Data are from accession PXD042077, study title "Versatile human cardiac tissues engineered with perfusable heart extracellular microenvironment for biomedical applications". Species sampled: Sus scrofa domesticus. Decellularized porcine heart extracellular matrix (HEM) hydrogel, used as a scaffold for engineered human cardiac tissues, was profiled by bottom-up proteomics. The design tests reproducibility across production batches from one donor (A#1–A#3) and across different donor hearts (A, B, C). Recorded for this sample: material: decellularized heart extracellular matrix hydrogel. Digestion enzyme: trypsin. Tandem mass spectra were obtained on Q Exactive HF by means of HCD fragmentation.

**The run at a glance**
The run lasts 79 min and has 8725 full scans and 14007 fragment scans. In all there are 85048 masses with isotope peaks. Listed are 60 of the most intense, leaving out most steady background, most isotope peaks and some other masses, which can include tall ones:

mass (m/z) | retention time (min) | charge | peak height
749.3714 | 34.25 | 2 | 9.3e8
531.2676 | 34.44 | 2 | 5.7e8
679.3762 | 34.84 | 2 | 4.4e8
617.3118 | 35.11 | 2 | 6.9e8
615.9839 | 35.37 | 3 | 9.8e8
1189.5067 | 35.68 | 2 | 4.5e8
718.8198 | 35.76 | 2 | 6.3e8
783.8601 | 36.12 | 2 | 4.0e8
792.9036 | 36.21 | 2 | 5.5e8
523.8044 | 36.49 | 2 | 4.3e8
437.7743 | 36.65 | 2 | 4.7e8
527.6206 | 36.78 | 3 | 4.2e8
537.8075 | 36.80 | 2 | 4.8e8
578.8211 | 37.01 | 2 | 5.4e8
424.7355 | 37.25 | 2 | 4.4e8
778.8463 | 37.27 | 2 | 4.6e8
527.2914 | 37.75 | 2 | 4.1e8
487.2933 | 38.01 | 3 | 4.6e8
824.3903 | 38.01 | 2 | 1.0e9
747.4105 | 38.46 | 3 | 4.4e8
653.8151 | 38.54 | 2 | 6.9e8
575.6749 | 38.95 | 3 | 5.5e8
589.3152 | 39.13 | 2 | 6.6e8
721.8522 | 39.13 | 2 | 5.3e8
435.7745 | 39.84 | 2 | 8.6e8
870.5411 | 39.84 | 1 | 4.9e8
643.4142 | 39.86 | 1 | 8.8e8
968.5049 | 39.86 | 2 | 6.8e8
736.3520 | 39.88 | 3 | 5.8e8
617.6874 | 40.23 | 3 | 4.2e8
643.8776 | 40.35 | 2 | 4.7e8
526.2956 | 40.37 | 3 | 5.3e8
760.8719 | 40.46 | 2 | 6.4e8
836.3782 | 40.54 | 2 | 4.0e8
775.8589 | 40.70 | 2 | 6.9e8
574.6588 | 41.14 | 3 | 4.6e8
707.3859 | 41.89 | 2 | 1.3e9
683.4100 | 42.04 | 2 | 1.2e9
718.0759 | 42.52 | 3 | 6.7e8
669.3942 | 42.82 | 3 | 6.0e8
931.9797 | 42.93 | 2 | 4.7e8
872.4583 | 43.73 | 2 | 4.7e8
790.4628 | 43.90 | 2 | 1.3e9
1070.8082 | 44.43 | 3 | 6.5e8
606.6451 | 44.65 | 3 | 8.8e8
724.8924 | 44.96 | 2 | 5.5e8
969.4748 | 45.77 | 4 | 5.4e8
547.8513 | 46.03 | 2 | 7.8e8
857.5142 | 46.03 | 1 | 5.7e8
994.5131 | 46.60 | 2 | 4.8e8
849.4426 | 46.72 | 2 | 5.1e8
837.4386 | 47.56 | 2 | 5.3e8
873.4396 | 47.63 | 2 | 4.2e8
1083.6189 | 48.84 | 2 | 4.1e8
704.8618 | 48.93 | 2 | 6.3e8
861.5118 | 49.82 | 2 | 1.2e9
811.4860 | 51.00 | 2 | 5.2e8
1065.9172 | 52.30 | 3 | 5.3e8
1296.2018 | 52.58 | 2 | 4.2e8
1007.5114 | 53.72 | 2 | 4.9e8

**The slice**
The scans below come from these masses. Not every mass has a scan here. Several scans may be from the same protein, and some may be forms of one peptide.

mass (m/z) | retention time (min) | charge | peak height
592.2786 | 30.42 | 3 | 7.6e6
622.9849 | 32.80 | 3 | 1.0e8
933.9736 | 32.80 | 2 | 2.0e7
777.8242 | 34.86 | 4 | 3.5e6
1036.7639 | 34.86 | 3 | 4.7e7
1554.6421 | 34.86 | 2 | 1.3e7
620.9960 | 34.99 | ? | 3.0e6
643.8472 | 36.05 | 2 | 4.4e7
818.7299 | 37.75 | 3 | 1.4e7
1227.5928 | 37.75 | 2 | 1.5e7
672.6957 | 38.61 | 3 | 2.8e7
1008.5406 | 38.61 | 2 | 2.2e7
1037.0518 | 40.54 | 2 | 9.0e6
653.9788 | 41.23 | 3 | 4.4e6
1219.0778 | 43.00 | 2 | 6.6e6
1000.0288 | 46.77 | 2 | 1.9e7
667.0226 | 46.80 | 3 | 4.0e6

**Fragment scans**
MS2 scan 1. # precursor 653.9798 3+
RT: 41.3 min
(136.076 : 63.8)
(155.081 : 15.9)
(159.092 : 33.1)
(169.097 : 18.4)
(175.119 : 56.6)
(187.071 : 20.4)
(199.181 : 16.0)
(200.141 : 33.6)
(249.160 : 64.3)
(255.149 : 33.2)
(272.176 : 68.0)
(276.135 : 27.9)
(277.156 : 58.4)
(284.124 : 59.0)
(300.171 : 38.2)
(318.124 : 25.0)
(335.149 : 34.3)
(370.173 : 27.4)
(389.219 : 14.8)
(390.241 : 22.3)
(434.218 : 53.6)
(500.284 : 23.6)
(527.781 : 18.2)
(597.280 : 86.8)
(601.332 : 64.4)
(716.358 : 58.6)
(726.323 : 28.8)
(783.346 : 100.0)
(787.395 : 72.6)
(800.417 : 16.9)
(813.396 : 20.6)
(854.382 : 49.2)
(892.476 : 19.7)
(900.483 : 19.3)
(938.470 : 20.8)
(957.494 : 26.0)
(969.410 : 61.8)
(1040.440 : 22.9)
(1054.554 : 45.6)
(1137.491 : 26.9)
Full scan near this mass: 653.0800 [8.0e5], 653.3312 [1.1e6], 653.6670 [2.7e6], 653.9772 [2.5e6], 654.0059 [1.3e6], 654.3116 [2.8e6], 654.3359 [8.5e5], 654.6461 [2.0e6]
Candidate sequences:
  LYIFQASPADAGEYVC(cam)R 0.99
Marked peaks:
- 136.076: immonium Y
- 169.097: internal-PA
- 175.119: y1+
- 187.071: internal-AD
- 249.160: a2+
- 276.135: internal-FQ
- 277.156: b2+
- 284.124: internal-PAD
- 318.124: y2-NH3+
- 335.149: y2+
- 389.219: internal-IFQ
- 390.241: b3+
- 434.218: y3+
- 597.280: y4+
- 726.323: y5+
- 783.346: y6+
- 854.382: y7+
- 969.410: y8+
- 1040.440: y9+
- 1137.491: y10+

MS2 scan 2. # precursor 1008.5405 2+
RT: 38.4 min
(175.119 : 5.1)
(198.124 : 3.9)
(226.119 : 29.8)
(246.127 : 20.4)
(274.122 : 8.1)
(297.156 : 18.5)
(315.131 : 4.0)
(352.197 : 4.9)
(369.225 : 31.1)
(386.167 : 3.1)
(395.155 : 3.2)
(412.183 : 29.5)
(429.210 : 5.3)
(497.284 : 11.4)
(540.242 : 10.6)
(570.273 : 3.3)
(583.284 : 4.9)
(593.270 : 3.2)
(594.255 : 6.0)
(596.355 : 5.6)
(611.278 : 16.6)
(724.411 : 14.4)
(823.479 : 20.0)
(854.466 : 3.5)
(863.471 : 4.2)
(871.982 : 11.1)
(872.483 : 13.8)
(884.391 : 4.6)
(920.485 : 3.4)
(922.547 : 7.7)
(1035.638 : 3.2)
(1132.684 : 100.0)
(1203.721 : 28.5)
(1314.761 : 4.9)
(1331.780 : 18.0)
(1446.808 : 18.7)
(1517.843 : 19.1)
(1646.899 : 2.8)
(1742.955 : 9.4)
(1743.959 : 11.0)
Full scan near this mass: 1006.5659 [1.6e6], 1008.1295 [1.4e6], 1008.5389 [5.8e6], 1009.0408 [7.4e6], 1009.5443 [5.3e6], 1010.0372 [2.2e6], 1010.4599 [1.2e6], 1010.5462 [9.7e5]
Candidate sequences:
  C(cam)LPQADQAPLVVQVQPPR 0.99
Marked peaks:
- 175.119: y1+
- 198.124: internal-PQ-CO
- 226.119: internal-PQ
- 246.127: a2+
- 274.122: b2+
- 297.156: internal-PQA
- 315.131: internal-QAD
- 352.197: y3-NH3+
- 369.225: y3+
- 386.167: internal-ADQA
- 412.183: internal-PQAD
- 497.284: y4+
- 540.242: internal-PQADQ
- 570.273: b5+
- 596.355: y5+
- 611.278: internal-PQADQA
- 724.411: y6+
- 823.479: y7+
- 863.471: y16-NH3++
- 871.982: y16++
- 872.483: y16++ isotope
- 884.391: b8+
- 922.547: y8+
- 1035.638: y9+
- 1132.684: y10+
- 1203.721: y11+
- 1314.761: y12-NH3+
- 1331.780: y12+
- 1446.808: y13+
- 1517.843: y14+
- 1742.955: y16+
- 1743.959: y16+ isotope

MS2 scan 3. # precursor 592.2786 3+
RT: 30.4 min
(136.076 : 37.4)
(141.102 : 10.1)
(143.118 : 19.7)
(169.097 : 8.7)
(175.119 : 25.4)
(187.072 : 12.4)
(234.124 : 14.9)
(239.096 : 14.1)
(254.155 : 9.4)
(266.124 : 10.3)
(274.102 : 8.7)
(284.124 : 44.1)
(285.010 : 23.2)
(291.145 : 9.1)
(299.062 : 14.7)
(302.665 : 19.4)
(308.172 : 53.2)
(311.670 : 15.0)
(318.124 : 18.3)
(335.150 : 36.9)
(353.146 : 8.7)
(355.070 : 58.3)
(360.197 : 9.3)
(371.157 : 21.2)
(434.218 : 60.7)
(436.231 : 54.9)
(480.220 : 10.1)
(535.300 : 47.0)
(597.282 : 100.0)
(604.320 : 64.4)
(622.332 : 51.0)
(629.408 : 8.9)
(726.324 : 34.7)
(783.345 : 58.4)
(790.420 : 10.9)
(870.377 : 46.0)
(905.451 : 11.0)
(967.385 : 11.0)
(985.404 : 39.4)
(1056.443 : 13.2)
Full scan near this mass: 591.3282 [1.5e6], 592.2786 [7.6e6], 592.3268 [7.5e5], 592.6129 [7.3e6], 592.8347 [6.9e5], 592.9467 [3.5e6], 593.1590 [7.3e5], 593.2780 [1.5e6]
Candidate sequences:
  (cam)-LHQVSPADSGEYVC(cam)R 0.65
  LH(cam)QVSPADSGEYVC(cam)R 0.05
  something unlisted 0.30
Same sequence; the site is what is uncertain.
Marked peaks, taking the likeliest candidate:
- 136.076: immonium Y
- 141.102: internal-PA-CO
- 143.118: a1+
- 169.097: internal-PA
- 175.119: y1+
- 187.072: internal-AD
- 266.124: internal-HQ
- 274.102: internal-ADS
- 284.124: internal-PAD
- 302.665: b5-H2O++
- 308.172: b2+
- 311.670: b5++
- 318.124: y2-NH3+
- 335.150: y2+
- 360.197: b6++
- 371.157: internal-SPAD
- 434.218: y3+
- 436.231: b3+
- 535.300: b4+
- 597.282: y4+
- 604.320: b5-H2O+
- 622.332: b5+
- 726.324: y5+
- 783.345: y6+
- 790.420: b7+
- 870.377: y7+
- 905.451: b8+
- 985.404: y8+
- 1056.443: y9+

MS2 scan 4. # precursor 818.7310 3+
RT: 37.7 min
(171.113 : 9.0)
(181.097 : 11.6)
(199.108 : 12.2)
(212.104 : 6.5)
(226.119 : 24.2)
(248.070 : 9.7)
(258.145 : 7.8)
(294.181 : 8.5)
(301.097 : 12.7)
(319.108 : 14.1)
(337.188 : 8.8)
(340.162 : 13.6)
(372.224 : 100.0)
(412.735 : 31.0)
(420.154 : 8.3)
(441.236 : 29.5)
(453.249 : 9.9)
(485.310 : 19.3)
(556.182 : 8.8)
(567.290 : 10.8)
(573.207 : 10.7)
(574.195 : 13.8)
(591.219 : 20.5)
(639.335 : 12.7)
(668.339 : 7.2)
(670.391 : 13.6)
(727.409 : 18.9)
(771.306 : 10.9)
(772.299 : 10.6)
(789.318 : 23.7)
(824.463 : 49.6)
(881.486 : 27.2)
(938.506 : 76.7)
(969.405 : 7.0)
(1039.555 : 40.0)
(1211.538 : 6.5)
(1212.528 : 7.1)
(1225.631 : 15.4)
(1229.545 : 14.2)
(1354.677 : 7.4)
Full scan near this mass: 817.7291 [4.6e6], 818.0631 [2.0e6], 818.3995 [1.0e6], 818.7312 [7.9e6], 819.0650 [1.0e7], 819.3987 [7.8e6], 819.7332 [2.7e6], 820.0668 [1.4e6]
Candidate sequences:
  C(cam)SATGNPTPTLEWTGGPGGQLPQK 0.99
Marked peaks:
- 171.113: internal-PT-CO
- 181.097: internal-PT-H2O
- 199.108: internal-PT
- 212.104: internal-NP
- 226.119: internal-PQ
- 248.070: b2+
- 258.145: y2-NH3+
- 301.097: b3-H2O+
- 319.108: b3+
- 340.162: internal-PGGQ
- 372.224: y3+
- 412.735: y8++
- 420.154: b4+
- 441.236: internal-PTLE
- 453.249: internal-PGGQL
- 485.310: y4+
- 573.207: b6-H2O+
- 574.195: b6-NH3+
- 591.219: b6+
- 639.335: internal-PTPTLE
- 670.391: y6+
- 727.409: y7+
- 771.306: b8-H2O+
- 772.299: b8-NH3+
- 789.318: b8+
- 824.463: y8+
- 881.486: y9+
- 938.506: y10+
- 969.405: b10-H2O+
- 1039.555: y11+
- 1211.538: b12-H2O+
- 1212.528: b12-NH3+
- 1225.631: y12+
- 1229.545: b12+
- 1354.677: y13+

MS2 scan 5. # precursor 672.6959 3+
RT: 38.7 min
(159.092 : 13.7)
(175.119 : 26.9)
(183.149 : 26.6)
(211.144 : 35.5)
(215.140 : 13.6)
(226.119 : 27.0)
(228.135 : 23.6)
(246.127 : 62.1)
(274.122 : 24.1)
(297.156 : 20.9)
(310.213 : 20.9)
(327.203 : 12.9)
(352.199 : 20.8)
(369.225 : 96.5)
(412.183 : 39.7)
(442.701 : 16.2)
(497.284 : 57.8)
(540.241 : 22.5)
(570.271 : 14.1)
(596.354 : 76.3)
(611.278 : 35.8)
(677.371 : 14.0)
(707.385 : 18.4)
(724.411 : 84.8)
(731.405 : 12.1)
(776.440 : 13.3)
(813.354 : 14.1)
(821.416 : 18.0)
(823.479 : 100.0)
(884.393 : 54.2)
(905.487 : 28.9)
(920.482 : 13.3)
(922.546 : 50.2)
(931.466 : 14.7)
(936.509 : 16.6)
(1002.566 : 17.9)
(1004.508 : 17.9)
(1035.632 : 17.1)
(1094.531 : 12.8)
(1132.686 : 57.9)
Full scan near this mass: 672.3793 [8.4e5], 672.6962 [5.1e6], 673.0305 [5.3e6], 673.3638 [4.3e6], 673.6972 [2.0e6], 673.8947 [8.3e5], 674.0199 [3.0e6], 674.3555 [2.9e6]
Same neutral mass as scan 2, at another charge and at about the same time. Shared peaks include that scan's y3+, y4+, y5+, y6+, y7+, y8+, y9+ and y10+.
Candidate sequences:
  C(cam)LPQADQAPLVVQVQPPR 0.99
Marked peaks:
- 175.119: y1+
- 183.149: internal-LP-CO
- 211.144: internal-LP
- 226.119: internal-PQ
- 228.135: internal-VQ
- 246.127: a2+
- 274.122: b2+
- 297.156: internal-PQA
- 310.213: internal-PLV
- 327.203: internal-VVQ
- 352.199: y3-NH3+
- 369.225: y3+
- 412.183: internal-PQAD
- 497.284: y4+
- 540.241: internal-PQADQ
- 570.271: b5+
- 596.354: y5+
- 611.278: internal-PQADQA
- 707.385: y6-NH3+
- 724.411: y6+
- 813.354: b7+
- 823.479: y7+
- 884.393: b8+
- 922.546: y8+
- 1035.632: y9+
- 1094.531: b10+
- 1132.686: y10+

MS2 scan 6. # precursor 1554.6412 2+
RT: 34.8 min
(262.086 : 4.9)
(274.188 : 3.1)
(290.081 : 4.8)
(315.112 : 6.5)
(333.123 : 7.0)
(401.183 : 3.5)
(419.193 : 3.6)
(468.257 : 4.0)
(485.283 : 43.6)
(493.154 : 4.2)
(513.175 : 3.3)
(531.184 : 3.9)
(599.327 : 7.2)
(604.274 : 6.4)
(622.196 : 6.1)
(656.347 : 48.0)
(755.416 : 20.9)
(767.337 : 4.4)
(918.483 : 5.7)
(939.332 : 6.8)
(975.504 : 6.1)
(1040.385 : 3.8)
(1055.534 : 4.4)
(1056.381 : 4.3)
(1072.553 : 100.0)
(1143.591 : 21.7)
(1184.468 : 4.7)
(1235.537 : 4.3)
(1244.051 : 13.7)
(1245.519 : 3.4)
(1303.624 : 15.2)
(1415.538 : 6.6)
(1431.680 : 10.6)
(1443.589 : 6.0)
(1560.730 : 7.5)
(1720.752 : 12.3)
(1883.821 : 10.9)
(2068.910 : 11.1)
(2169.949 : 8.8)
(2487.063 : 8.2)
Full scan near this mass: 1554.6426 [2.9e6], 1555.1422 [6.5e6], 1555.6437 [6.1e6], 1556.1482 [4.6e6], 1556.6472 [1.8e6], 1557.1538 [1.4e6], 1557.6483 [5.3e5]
Candidate sequences:
  C(cam)TAC(cam)EPGYTGQYC(cam)EQC(cam)APGYVGNPNVR 0.99
Marked peaks:
- 262.086: b2+
- 274.188: y2+
- 290.081: internal-C(cam)E
- 315.112: b3-H2O+
- 333.123: b3+
- 419.193: internal-PGYT
- 468.257: y4-NH3+
- 485.283: y4+
- 493.154: b4+
- 599.327: y5+
- 604.274: internal-PGYTGQ
- 622.196: b5+
- 656.347: y6+
- 755.416: y7+
- 918.483: y8+
- 939.332: b8+
- 975.504: y9+
- 1040.385: b9+
- 1055.534: y10-NH3+
- 1072.553: y10+
- 1143.591: y11+
- 1235.537: y22-NH3++
- 1244.051: y22++
- 1303.624: y12+
- 1431.680: y13+
- 1560.730: y14+
- 1720.752: y15+
- 1883.821: y16+
- 2068.910: y18+
- 2169.949: y19+

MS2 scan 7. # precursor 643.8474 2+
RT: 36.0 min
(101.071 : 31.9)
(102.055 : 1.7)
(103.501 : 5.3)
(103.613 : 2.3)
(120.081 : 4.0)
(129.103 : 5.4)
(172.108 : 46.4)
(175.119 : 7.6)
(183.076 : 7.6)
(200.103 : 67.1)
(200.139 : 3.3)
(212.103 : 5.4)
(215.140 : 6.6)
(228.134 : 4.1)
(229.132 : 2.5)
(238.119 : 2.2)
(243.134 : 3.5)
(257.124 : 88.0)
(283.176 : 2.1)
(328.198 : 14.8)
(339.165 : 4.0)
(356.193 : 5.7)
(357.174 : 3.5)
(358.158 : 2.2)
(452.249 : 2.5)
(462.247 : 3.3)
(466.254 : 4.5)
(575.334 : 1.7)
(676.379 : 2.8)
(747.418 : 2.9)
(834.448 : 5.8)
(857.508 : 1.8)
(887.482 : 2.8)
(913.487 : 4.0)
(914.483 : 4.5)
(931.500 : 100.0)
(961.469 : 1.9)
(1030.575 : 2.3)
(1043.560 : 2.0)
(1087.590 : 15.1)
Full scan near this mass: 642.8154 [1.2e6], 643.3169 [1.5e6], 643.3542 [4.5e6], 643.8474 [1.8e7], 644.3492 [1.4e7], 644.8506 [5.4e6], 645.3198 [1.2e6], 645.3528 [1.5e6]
Candidate sequences:
  (cam)-AAGVPSATITWR 0.60
  something unlisted 0.40
Marked peaks:
- 101.071: a1+
- 172.108: a2+
- 175.119: y1+
- 200.103: b2+
- 215.140: internal-TI
- 228.134: internal-AGV
- 229.132: a3+
- 257.124: b3+
- 328.198: a4+
- 356.193: b4+
- 357.174: internal-PSAT
- 462.247: y3+
- 466.254: y8++
- 575.334: y4+
- 676.379: y5+
- 747.418: y6+
- 834.448: y7+
- 913.487: y8-H2O+
- 914.483: y8-H2O+ isotope
- 931.500: y8+
- 1030.575: y9+
- 1087.590: y10+

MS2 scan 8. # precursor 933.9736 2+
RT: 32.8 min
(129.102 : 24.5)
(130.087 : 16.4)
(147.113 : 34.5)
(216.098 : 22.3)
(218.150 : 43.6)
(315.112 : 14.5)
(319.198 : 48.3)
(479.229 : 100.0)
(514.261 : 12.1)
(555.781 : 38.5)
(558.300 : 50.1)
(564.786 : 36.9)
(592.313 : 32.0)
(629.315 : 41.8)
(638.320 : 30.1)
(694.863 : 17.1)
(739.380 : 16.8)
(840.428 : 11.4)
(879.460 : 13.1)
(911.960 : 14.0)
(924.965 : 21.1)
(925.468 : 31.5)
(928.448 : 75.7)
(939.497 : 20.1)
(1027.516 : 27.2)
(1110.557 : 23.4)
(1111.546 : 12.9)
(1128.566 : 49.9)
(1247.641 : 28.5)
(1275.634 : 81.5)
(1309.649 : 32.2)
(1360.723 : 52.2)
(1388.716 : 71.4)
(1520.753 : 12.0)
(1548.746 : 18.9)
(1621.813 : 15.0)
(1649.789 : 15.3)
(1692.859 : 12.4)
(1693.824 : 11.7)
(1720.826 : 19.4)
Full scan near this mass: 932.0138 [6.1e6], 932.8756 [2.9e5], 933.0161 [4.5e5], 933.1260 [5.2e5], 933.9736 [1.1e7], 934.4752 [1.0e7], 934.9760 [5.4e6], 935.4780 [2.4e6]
Candidate sequences:
  SQSVRPGTDVTFIC(cam)TAK 0.99
Marked peaks:
- 129.102: y1-H2O+
- 130.087: y1-NH3+
- 147.113: y1+
- 216.098: b2+
- 218.150: y2+
- 319.198: y3+
- 479.229: y4+
- 514.261: b10++
- 555.781: b11-H2O++
- 558.300: b5+
- 564.786: b11++
- 592.313: y5+
- 629.315: b12-H2O++
- 638.320: b12++
- 694.863: b13++
- 739.380: y6+
- 840.428: y7+
- 924.965: precursor-H2O++
- 925.468: precursor-NH3++
- 928.448: b9+
- 939.497: y8+
- 1027.516: b10+
- 1110.557: b11-H2O+
- 1111.546: b11-NH3+
- 1128.566: b11+
- 1247.641: a12+
- 1275.634: b12+
- 1309.649: y12+
- 1360.723: a13+
- 1388.716: b13+
- 1520.753: a14+
- 1548.746: b14+
- 1649.789: b15+
- 1720.826: b16+

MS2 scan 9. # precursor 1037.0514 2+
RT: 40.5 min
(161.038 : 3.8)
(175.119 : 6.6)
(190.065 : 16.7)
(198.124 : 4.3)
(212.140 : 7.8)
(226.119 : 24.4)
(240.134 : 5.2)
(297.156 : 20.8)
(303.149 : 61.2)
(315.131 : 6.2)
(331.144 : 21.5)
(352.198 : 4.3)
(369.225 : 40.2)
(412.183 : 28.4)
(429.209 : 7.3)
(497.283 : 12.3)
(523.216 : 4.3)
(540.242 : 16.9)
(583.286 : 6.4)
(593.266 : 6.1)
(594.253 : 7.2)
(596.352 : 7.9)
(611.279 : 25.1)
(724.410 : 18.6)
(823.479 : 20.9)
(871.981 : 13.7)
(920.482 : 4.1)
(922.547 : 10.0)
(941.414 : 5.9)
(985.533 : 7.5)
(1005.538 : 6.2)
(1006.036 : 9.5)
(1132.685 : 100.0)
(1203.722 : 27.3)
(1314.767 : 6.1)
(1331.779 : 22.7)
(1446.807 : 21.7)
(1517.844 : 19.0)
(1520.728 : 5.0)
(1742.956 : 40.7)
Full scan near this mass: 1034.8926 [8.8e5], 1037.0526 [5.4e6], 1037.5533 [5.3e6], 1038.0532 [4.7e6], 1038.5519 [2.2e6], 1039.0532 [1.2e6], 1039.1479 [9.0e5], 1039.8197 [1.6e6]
Against scan 2, the neutral mass is about 57.02 Da heavier. Recurring here: that scan's y8+, y10+, y11+, y12+, y13+, y14+, y16+ and y16++. Moved by the same mass: that scan's b2+ to 331.144, b8+ to 941.414.
Candidate sequences:
  (cam)-C(cam)LPQADQAPLVVQVQPPR 0.55
  something unlisted 0.45
Marked peaks:
- 175.119: y1+
- 190.065: a1+
- 198.124: internal-PQ-CO
- 226.119: internal-PQ
- 297.156: internal-PQA
- 303.149: a2+
- 315.131: internal-QAD
- 331.144: b2+
- 352.198: y3-NH3+
- 369.225: y3+
- 412.183: internal-PQAD
- 497.283: y4+
- 540.242: internal-PQADQ
- 596.352: y5+
- 611.279: internal-PQADQA
- 724.410: y6+
- 823.479: y7+
- 871.981: y16++
- 922.547: y8+
- 941.414: b8+
- 1132.685: y10+
- 1203.722: y11+
- 1331.779: y12+
- 1446.807: y13+
- 1517.844: y14+
- 1742.956: y16+

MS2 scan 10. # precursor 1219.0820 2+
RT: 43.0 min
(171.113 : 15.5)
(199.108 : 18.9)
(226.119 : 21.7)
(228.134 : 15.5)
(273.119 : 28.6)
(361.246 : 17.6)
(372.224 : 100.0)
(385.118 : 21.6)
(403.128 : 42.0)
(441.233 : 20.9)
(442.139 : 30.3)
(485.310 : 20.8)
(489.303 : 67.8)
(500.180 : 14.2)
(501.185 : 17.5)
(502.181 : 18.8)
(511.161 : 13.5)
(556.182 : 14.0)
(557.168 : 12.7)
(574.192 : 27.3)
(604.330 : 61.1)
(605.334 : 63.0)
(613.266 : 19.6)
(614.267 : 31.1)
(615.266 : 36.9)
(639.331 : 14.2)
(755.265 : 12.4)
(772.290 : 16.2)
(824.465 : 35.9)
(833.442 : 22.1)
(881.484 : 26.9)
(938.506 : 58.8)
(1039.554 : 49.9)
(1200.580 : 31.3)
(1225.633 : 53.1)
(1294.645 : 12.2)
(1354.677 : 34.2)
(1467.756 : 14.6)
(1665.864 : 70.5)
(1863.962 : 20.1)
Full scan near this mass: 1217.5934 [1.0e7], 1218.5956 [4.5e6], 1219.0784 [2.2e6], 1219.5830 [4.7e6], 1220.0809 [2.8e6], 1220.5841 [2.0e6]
Compared with scan 4, the neutral mass is about 17.02 Da lighter. The peaks in common include that scan's y3+, y4+, y8+, y9+, y10+, y11+, y12+ and y13+. Shifted by that mass: that scan's b4+ to 403.128, b6+ to 574.192, b8+ to 772.290.
Candidate sequences:
  C(pyrocam)SATGNPTPTLEWTGGPGGQLPQK 0.70
  something unlisted 0.30
Marked peaks:
- 171.113: internal-PT-CO
- 199.108: internal-PT
- 226.119: internal-PQ
- 273.119: internal-TGN
- 372.224: y3+
- 385.118: b4-H2O+
- 403.128: b4+
- 441.233: internal-PTLE
- 442.139: b5-H2O+
- 485.310: y4+
- 556.182: b6-H2O+
- 557.168: b6-NH3+
- 574.192: b6+
- 639.331: internal-PTPTLE
- 755.265: b8-NH3+
- 772.290: b8+
- 824.465: y8+
- 833.442: y16++
- 881.484: y9+
- 938.506: y10+
- 1039.554: y11+
- 1225.633: y12+
- 1354.677: y13+
- 1467.756: y14+
- 1665.864: y16+
- 1863.962: y18+

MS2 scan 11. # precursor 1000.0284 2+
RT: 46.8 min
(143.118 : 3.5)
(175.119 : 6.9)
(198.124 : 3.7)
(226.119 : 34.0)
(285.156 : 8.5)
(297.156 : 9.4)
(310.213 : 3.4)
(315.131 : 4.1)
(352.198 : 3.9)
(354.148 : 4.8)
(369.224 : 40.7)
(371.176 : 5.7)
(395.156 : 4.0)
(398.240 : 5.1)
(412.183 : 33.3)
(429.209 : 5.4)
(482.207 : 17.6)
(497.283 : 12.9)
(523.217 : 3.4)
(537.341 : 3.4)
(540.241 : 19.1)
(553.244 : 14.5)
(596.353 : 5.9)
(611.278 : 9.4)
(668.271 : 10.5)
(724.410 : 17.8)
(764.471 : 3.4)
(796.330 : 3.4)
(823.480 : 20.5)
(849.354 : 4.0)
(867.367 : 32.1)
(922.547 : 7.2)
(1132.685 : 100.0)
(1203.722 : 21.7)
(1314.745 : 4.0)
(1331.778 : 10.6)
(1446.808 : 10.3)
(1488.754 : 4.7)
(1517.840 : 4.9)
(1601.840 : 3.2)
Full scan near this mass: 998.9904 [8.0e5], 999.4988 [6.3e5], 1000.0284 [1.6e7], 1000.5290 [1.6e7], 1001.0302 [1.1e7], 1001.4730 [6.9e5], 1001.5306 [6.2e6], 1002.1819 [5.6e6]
Compared with scan 5, this peptide measures about 17.02 Da lighter. Recurring here: scan 5's y1+, y3+, y4+, y5+, y6+, y7+, y8+ and y10+. Shifted by that mass: that scan's b5+ to 553.244, b7+ to 796.330, b8+ to 867.367.
Candidate sequences:
  C(cam)LPQ(-nh3)ADQAPLVVQVQPPR 0.70
  something unlisted 0.30
Marked peaks:
- 175.119: y1+
- 198.124: internal-QP-CO
- 226.119: internal-QP
- 297.156: internal-QAP
- 310.213: internal-PLV
- 315.131: internal-ADQ
- 352.198: y3-NH3+
- 369.224: y3+
- 371.176: b3+
- 395.156: internal-PQ(-nh3)AD
- 412.183: internal-DQAP
- 482.207: b4+
- 497.283: y4+
- 523.217: internal-PQ(-nh3)ADQ
- 537.341: internal-PLVVQ
- 553.244: b5+
- 596.353: y5+
- 668.271: b6+
- 724.410: y6+
- 796.330: b7+
- 823.480: y7+
- 849.354: b8-H2O+
- 867.367: b8+
- 922.547: y8+
- 1132.685: y10+
- 1203.722: y11+
- 1314.745: y12-NH3+
- 1331.778: y12+
- 1446.808: y13+
- 1517.840: y14+

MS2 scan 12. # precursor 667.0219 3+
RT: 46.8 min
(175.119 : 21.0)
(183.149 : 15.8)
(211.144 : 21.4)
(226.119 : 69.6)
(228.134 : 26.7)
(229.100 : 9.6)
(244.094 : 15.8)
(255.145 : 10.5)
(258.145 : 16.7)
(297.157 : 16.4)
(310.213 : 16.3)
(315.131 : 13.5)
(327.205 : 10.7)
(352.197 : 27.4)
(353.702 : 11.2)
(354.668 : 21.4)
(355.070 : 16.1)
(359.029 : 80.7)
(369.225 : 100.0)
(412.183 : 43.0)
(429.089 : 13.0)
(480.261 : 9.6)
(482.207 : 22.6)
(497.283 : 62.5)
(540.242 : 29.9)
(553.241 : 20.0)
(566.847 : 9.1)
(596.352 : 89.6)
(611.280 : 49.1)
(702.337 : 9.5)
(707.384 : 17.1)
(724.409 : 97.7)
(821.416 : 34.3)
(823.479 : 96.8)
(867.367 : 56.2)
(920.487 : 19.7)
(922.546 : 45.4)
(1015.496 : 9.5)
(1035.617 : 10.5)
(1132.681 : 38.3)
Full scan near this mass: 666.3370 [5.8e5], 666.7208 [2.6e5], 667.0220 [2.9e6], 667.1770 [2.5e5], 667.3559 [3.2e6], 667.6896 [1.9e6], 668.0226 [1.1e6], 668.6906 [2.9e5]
Compared with scan 5, this peptide measures about 17.02 Da lighter. Shared peaks include scan 5's y1+, y3+, y4+, y5+, y6+, y7+, y8+ and y10+. Shifted by that mass: scan 5's b5+ to 553.241, b8+ to 867.367.
Candidate sequences:
  C(pyrocam)LPQADQAPLVVQVQPPR 0.70
  something unlisted 0.30
Marked peaks:
- 175.119: y1+
- 183.149: internal-LP-CO
- 211.144: internal-LP
- 226.119: internal-PQ
- 228.134: internal-VQ
- 229.100: a2+
- 244.094: internal-DQ
- 255.145: y2-NH3+
- 297.157: internal-PQA
- 310.213: internal-PLV
- 315.131: internal-QAD
- 327.205: internal-VVQ
- 352.197: y3-NH3+
- 369.225: y3+
- 412.183: internal-PQAD
- 480.261: y4-NH3+
- 482.207: b4+
- 497.283: y4+
- 540.242: internal-PQADQ
- 553.241: b5+
- 566.847: y10++
- 596.352: y5+
- 611.280: internal-PQADQA
- 707.384: y6-NH3+
- 724.409: y6+
- 823.479: y7+
- 867.367: b8+
- 922.546: y8+
- 1132.681: y10+

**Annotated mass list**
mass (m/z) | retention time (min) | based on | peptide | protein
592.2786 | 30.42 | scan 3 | (cam)-LHQVSPADSGEYVC(cam)R (uncertain) | Basement membrane-specific heparan sulfate proteoglycan core protein (A0A481BCW8), if the peptide is right
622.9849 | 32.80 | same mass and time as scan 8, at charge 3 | SQSVRPGTDVTFIC(cam)TAK | Basement membrane-specific heparan sulfate proteoglycan core protein (A0A481BCW8)
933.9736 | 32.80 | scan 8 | SQSVRPGTDVTFIC(cam)TAK | Basement membrane-specific heparan sulfate proteoglycan core protein (A0A481BCW8)
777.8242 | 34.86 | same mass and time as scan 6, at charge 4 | C(cam)TAC(cam)EPGYTGQYC(cam)EQC(cam)APGYVGNPNVR | Basement membrane-specific heparan sulfate proteoglycan core protein (A0A481BCW8)
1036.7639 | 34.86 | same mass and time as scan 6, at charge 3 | C(cam)TAC(cam)EPGYTGQYC(cam)EQC(cam)APGYVGNPNVR | Basement membrane-specific heparan sulfate proteoglycan core protein (A0A481BCW8)
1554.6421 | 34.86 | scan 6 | C(cam)TAC(cam)EPGYTGQYC(cam)EQC(cam)APGYVGNPNVR | Basement membrane-specific heparan sulfate proteoglycan core protein (A0A481BCW8)
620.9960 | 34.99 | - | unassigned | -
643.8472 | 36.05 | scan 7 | (cam)-AAGVPSATITWR (uncertain) | Basement membrane-specific heparan sulfate proteoglycan core protein (A0A481BCW8), if the peptide is right
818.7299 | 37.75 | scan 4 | C(cam)SATGNPTPTLEWTGGPGGQLPQK | Basement membrane-specific heparan sulfate proteoglycan core protein (A0A481BCW8)
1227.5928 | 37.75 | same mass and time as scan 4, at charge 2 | C(cam)SATGNPTPTLEWTGGPGGQLPQK | Basement membrane-specific heparan sulfate proteoglycan core protein (A0A481BCW8)
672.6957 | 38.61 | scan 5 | C(cam)LPQADQAPLVVQVQPPR | Basement membrane-specific heparan sulfate proteoglycan core protein (A0A481BCW8)
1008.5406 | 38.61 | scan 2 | C(cam)LPQADQAPLVVQVQPPR | Basement membrane-specific heparan sulfate proteoglycan core protein (A0A481BCW8)
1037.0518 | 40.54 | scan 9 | (cam)-C(cam)LPQADQAPLVVQVQPPR (uncertain) | Basement membrane-specific heparan sulfate proteoglycan core protein (A0A481BCW8), if the peptide is right
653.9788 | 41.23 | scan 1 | LYIFQASPADAGEYVC(cam)R | Basement membrane-specific heparan sulfate proteoglycan core protein (A0A481BCW8)
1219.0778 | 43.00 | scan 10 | C(pyrocam)SATGNPTPTLEWTGGPGGQLPQK (uncertain) | Basement membrane-specific heparan sulfate proteoglycan core protein (A0A481BCW8), if the peptide is right
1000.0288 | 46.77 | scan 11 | C(cam)LPQ(-nh3)ADQAPLVVQVQPPR (uncertain) | Basement membrane-specific heparan sulfate proteoglycan core protein (A0A481BCW8), if the peptide is right
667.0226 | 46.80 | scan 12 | C(pyrocam)LPQADQAPLVVQVQPPR (uncertain) | Basement membrane-specific heparan sulfate proteoglycan core protein (A0A481BCW8), if the peptide is right

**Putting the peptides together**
- Scans 1, 2, 4, 5, 6 and 8: 5 peptides of Basement membrane-specific heparan sulfate proteoglycan core protein (A0A481BCW8). These scans cover residues 1642-1668, 1672-1689, 1784-1800, 1891-1914 and 2310-2326 of its 4403 residues. Scans 3, 7, 9, 10, 11 and 12 may belong here too.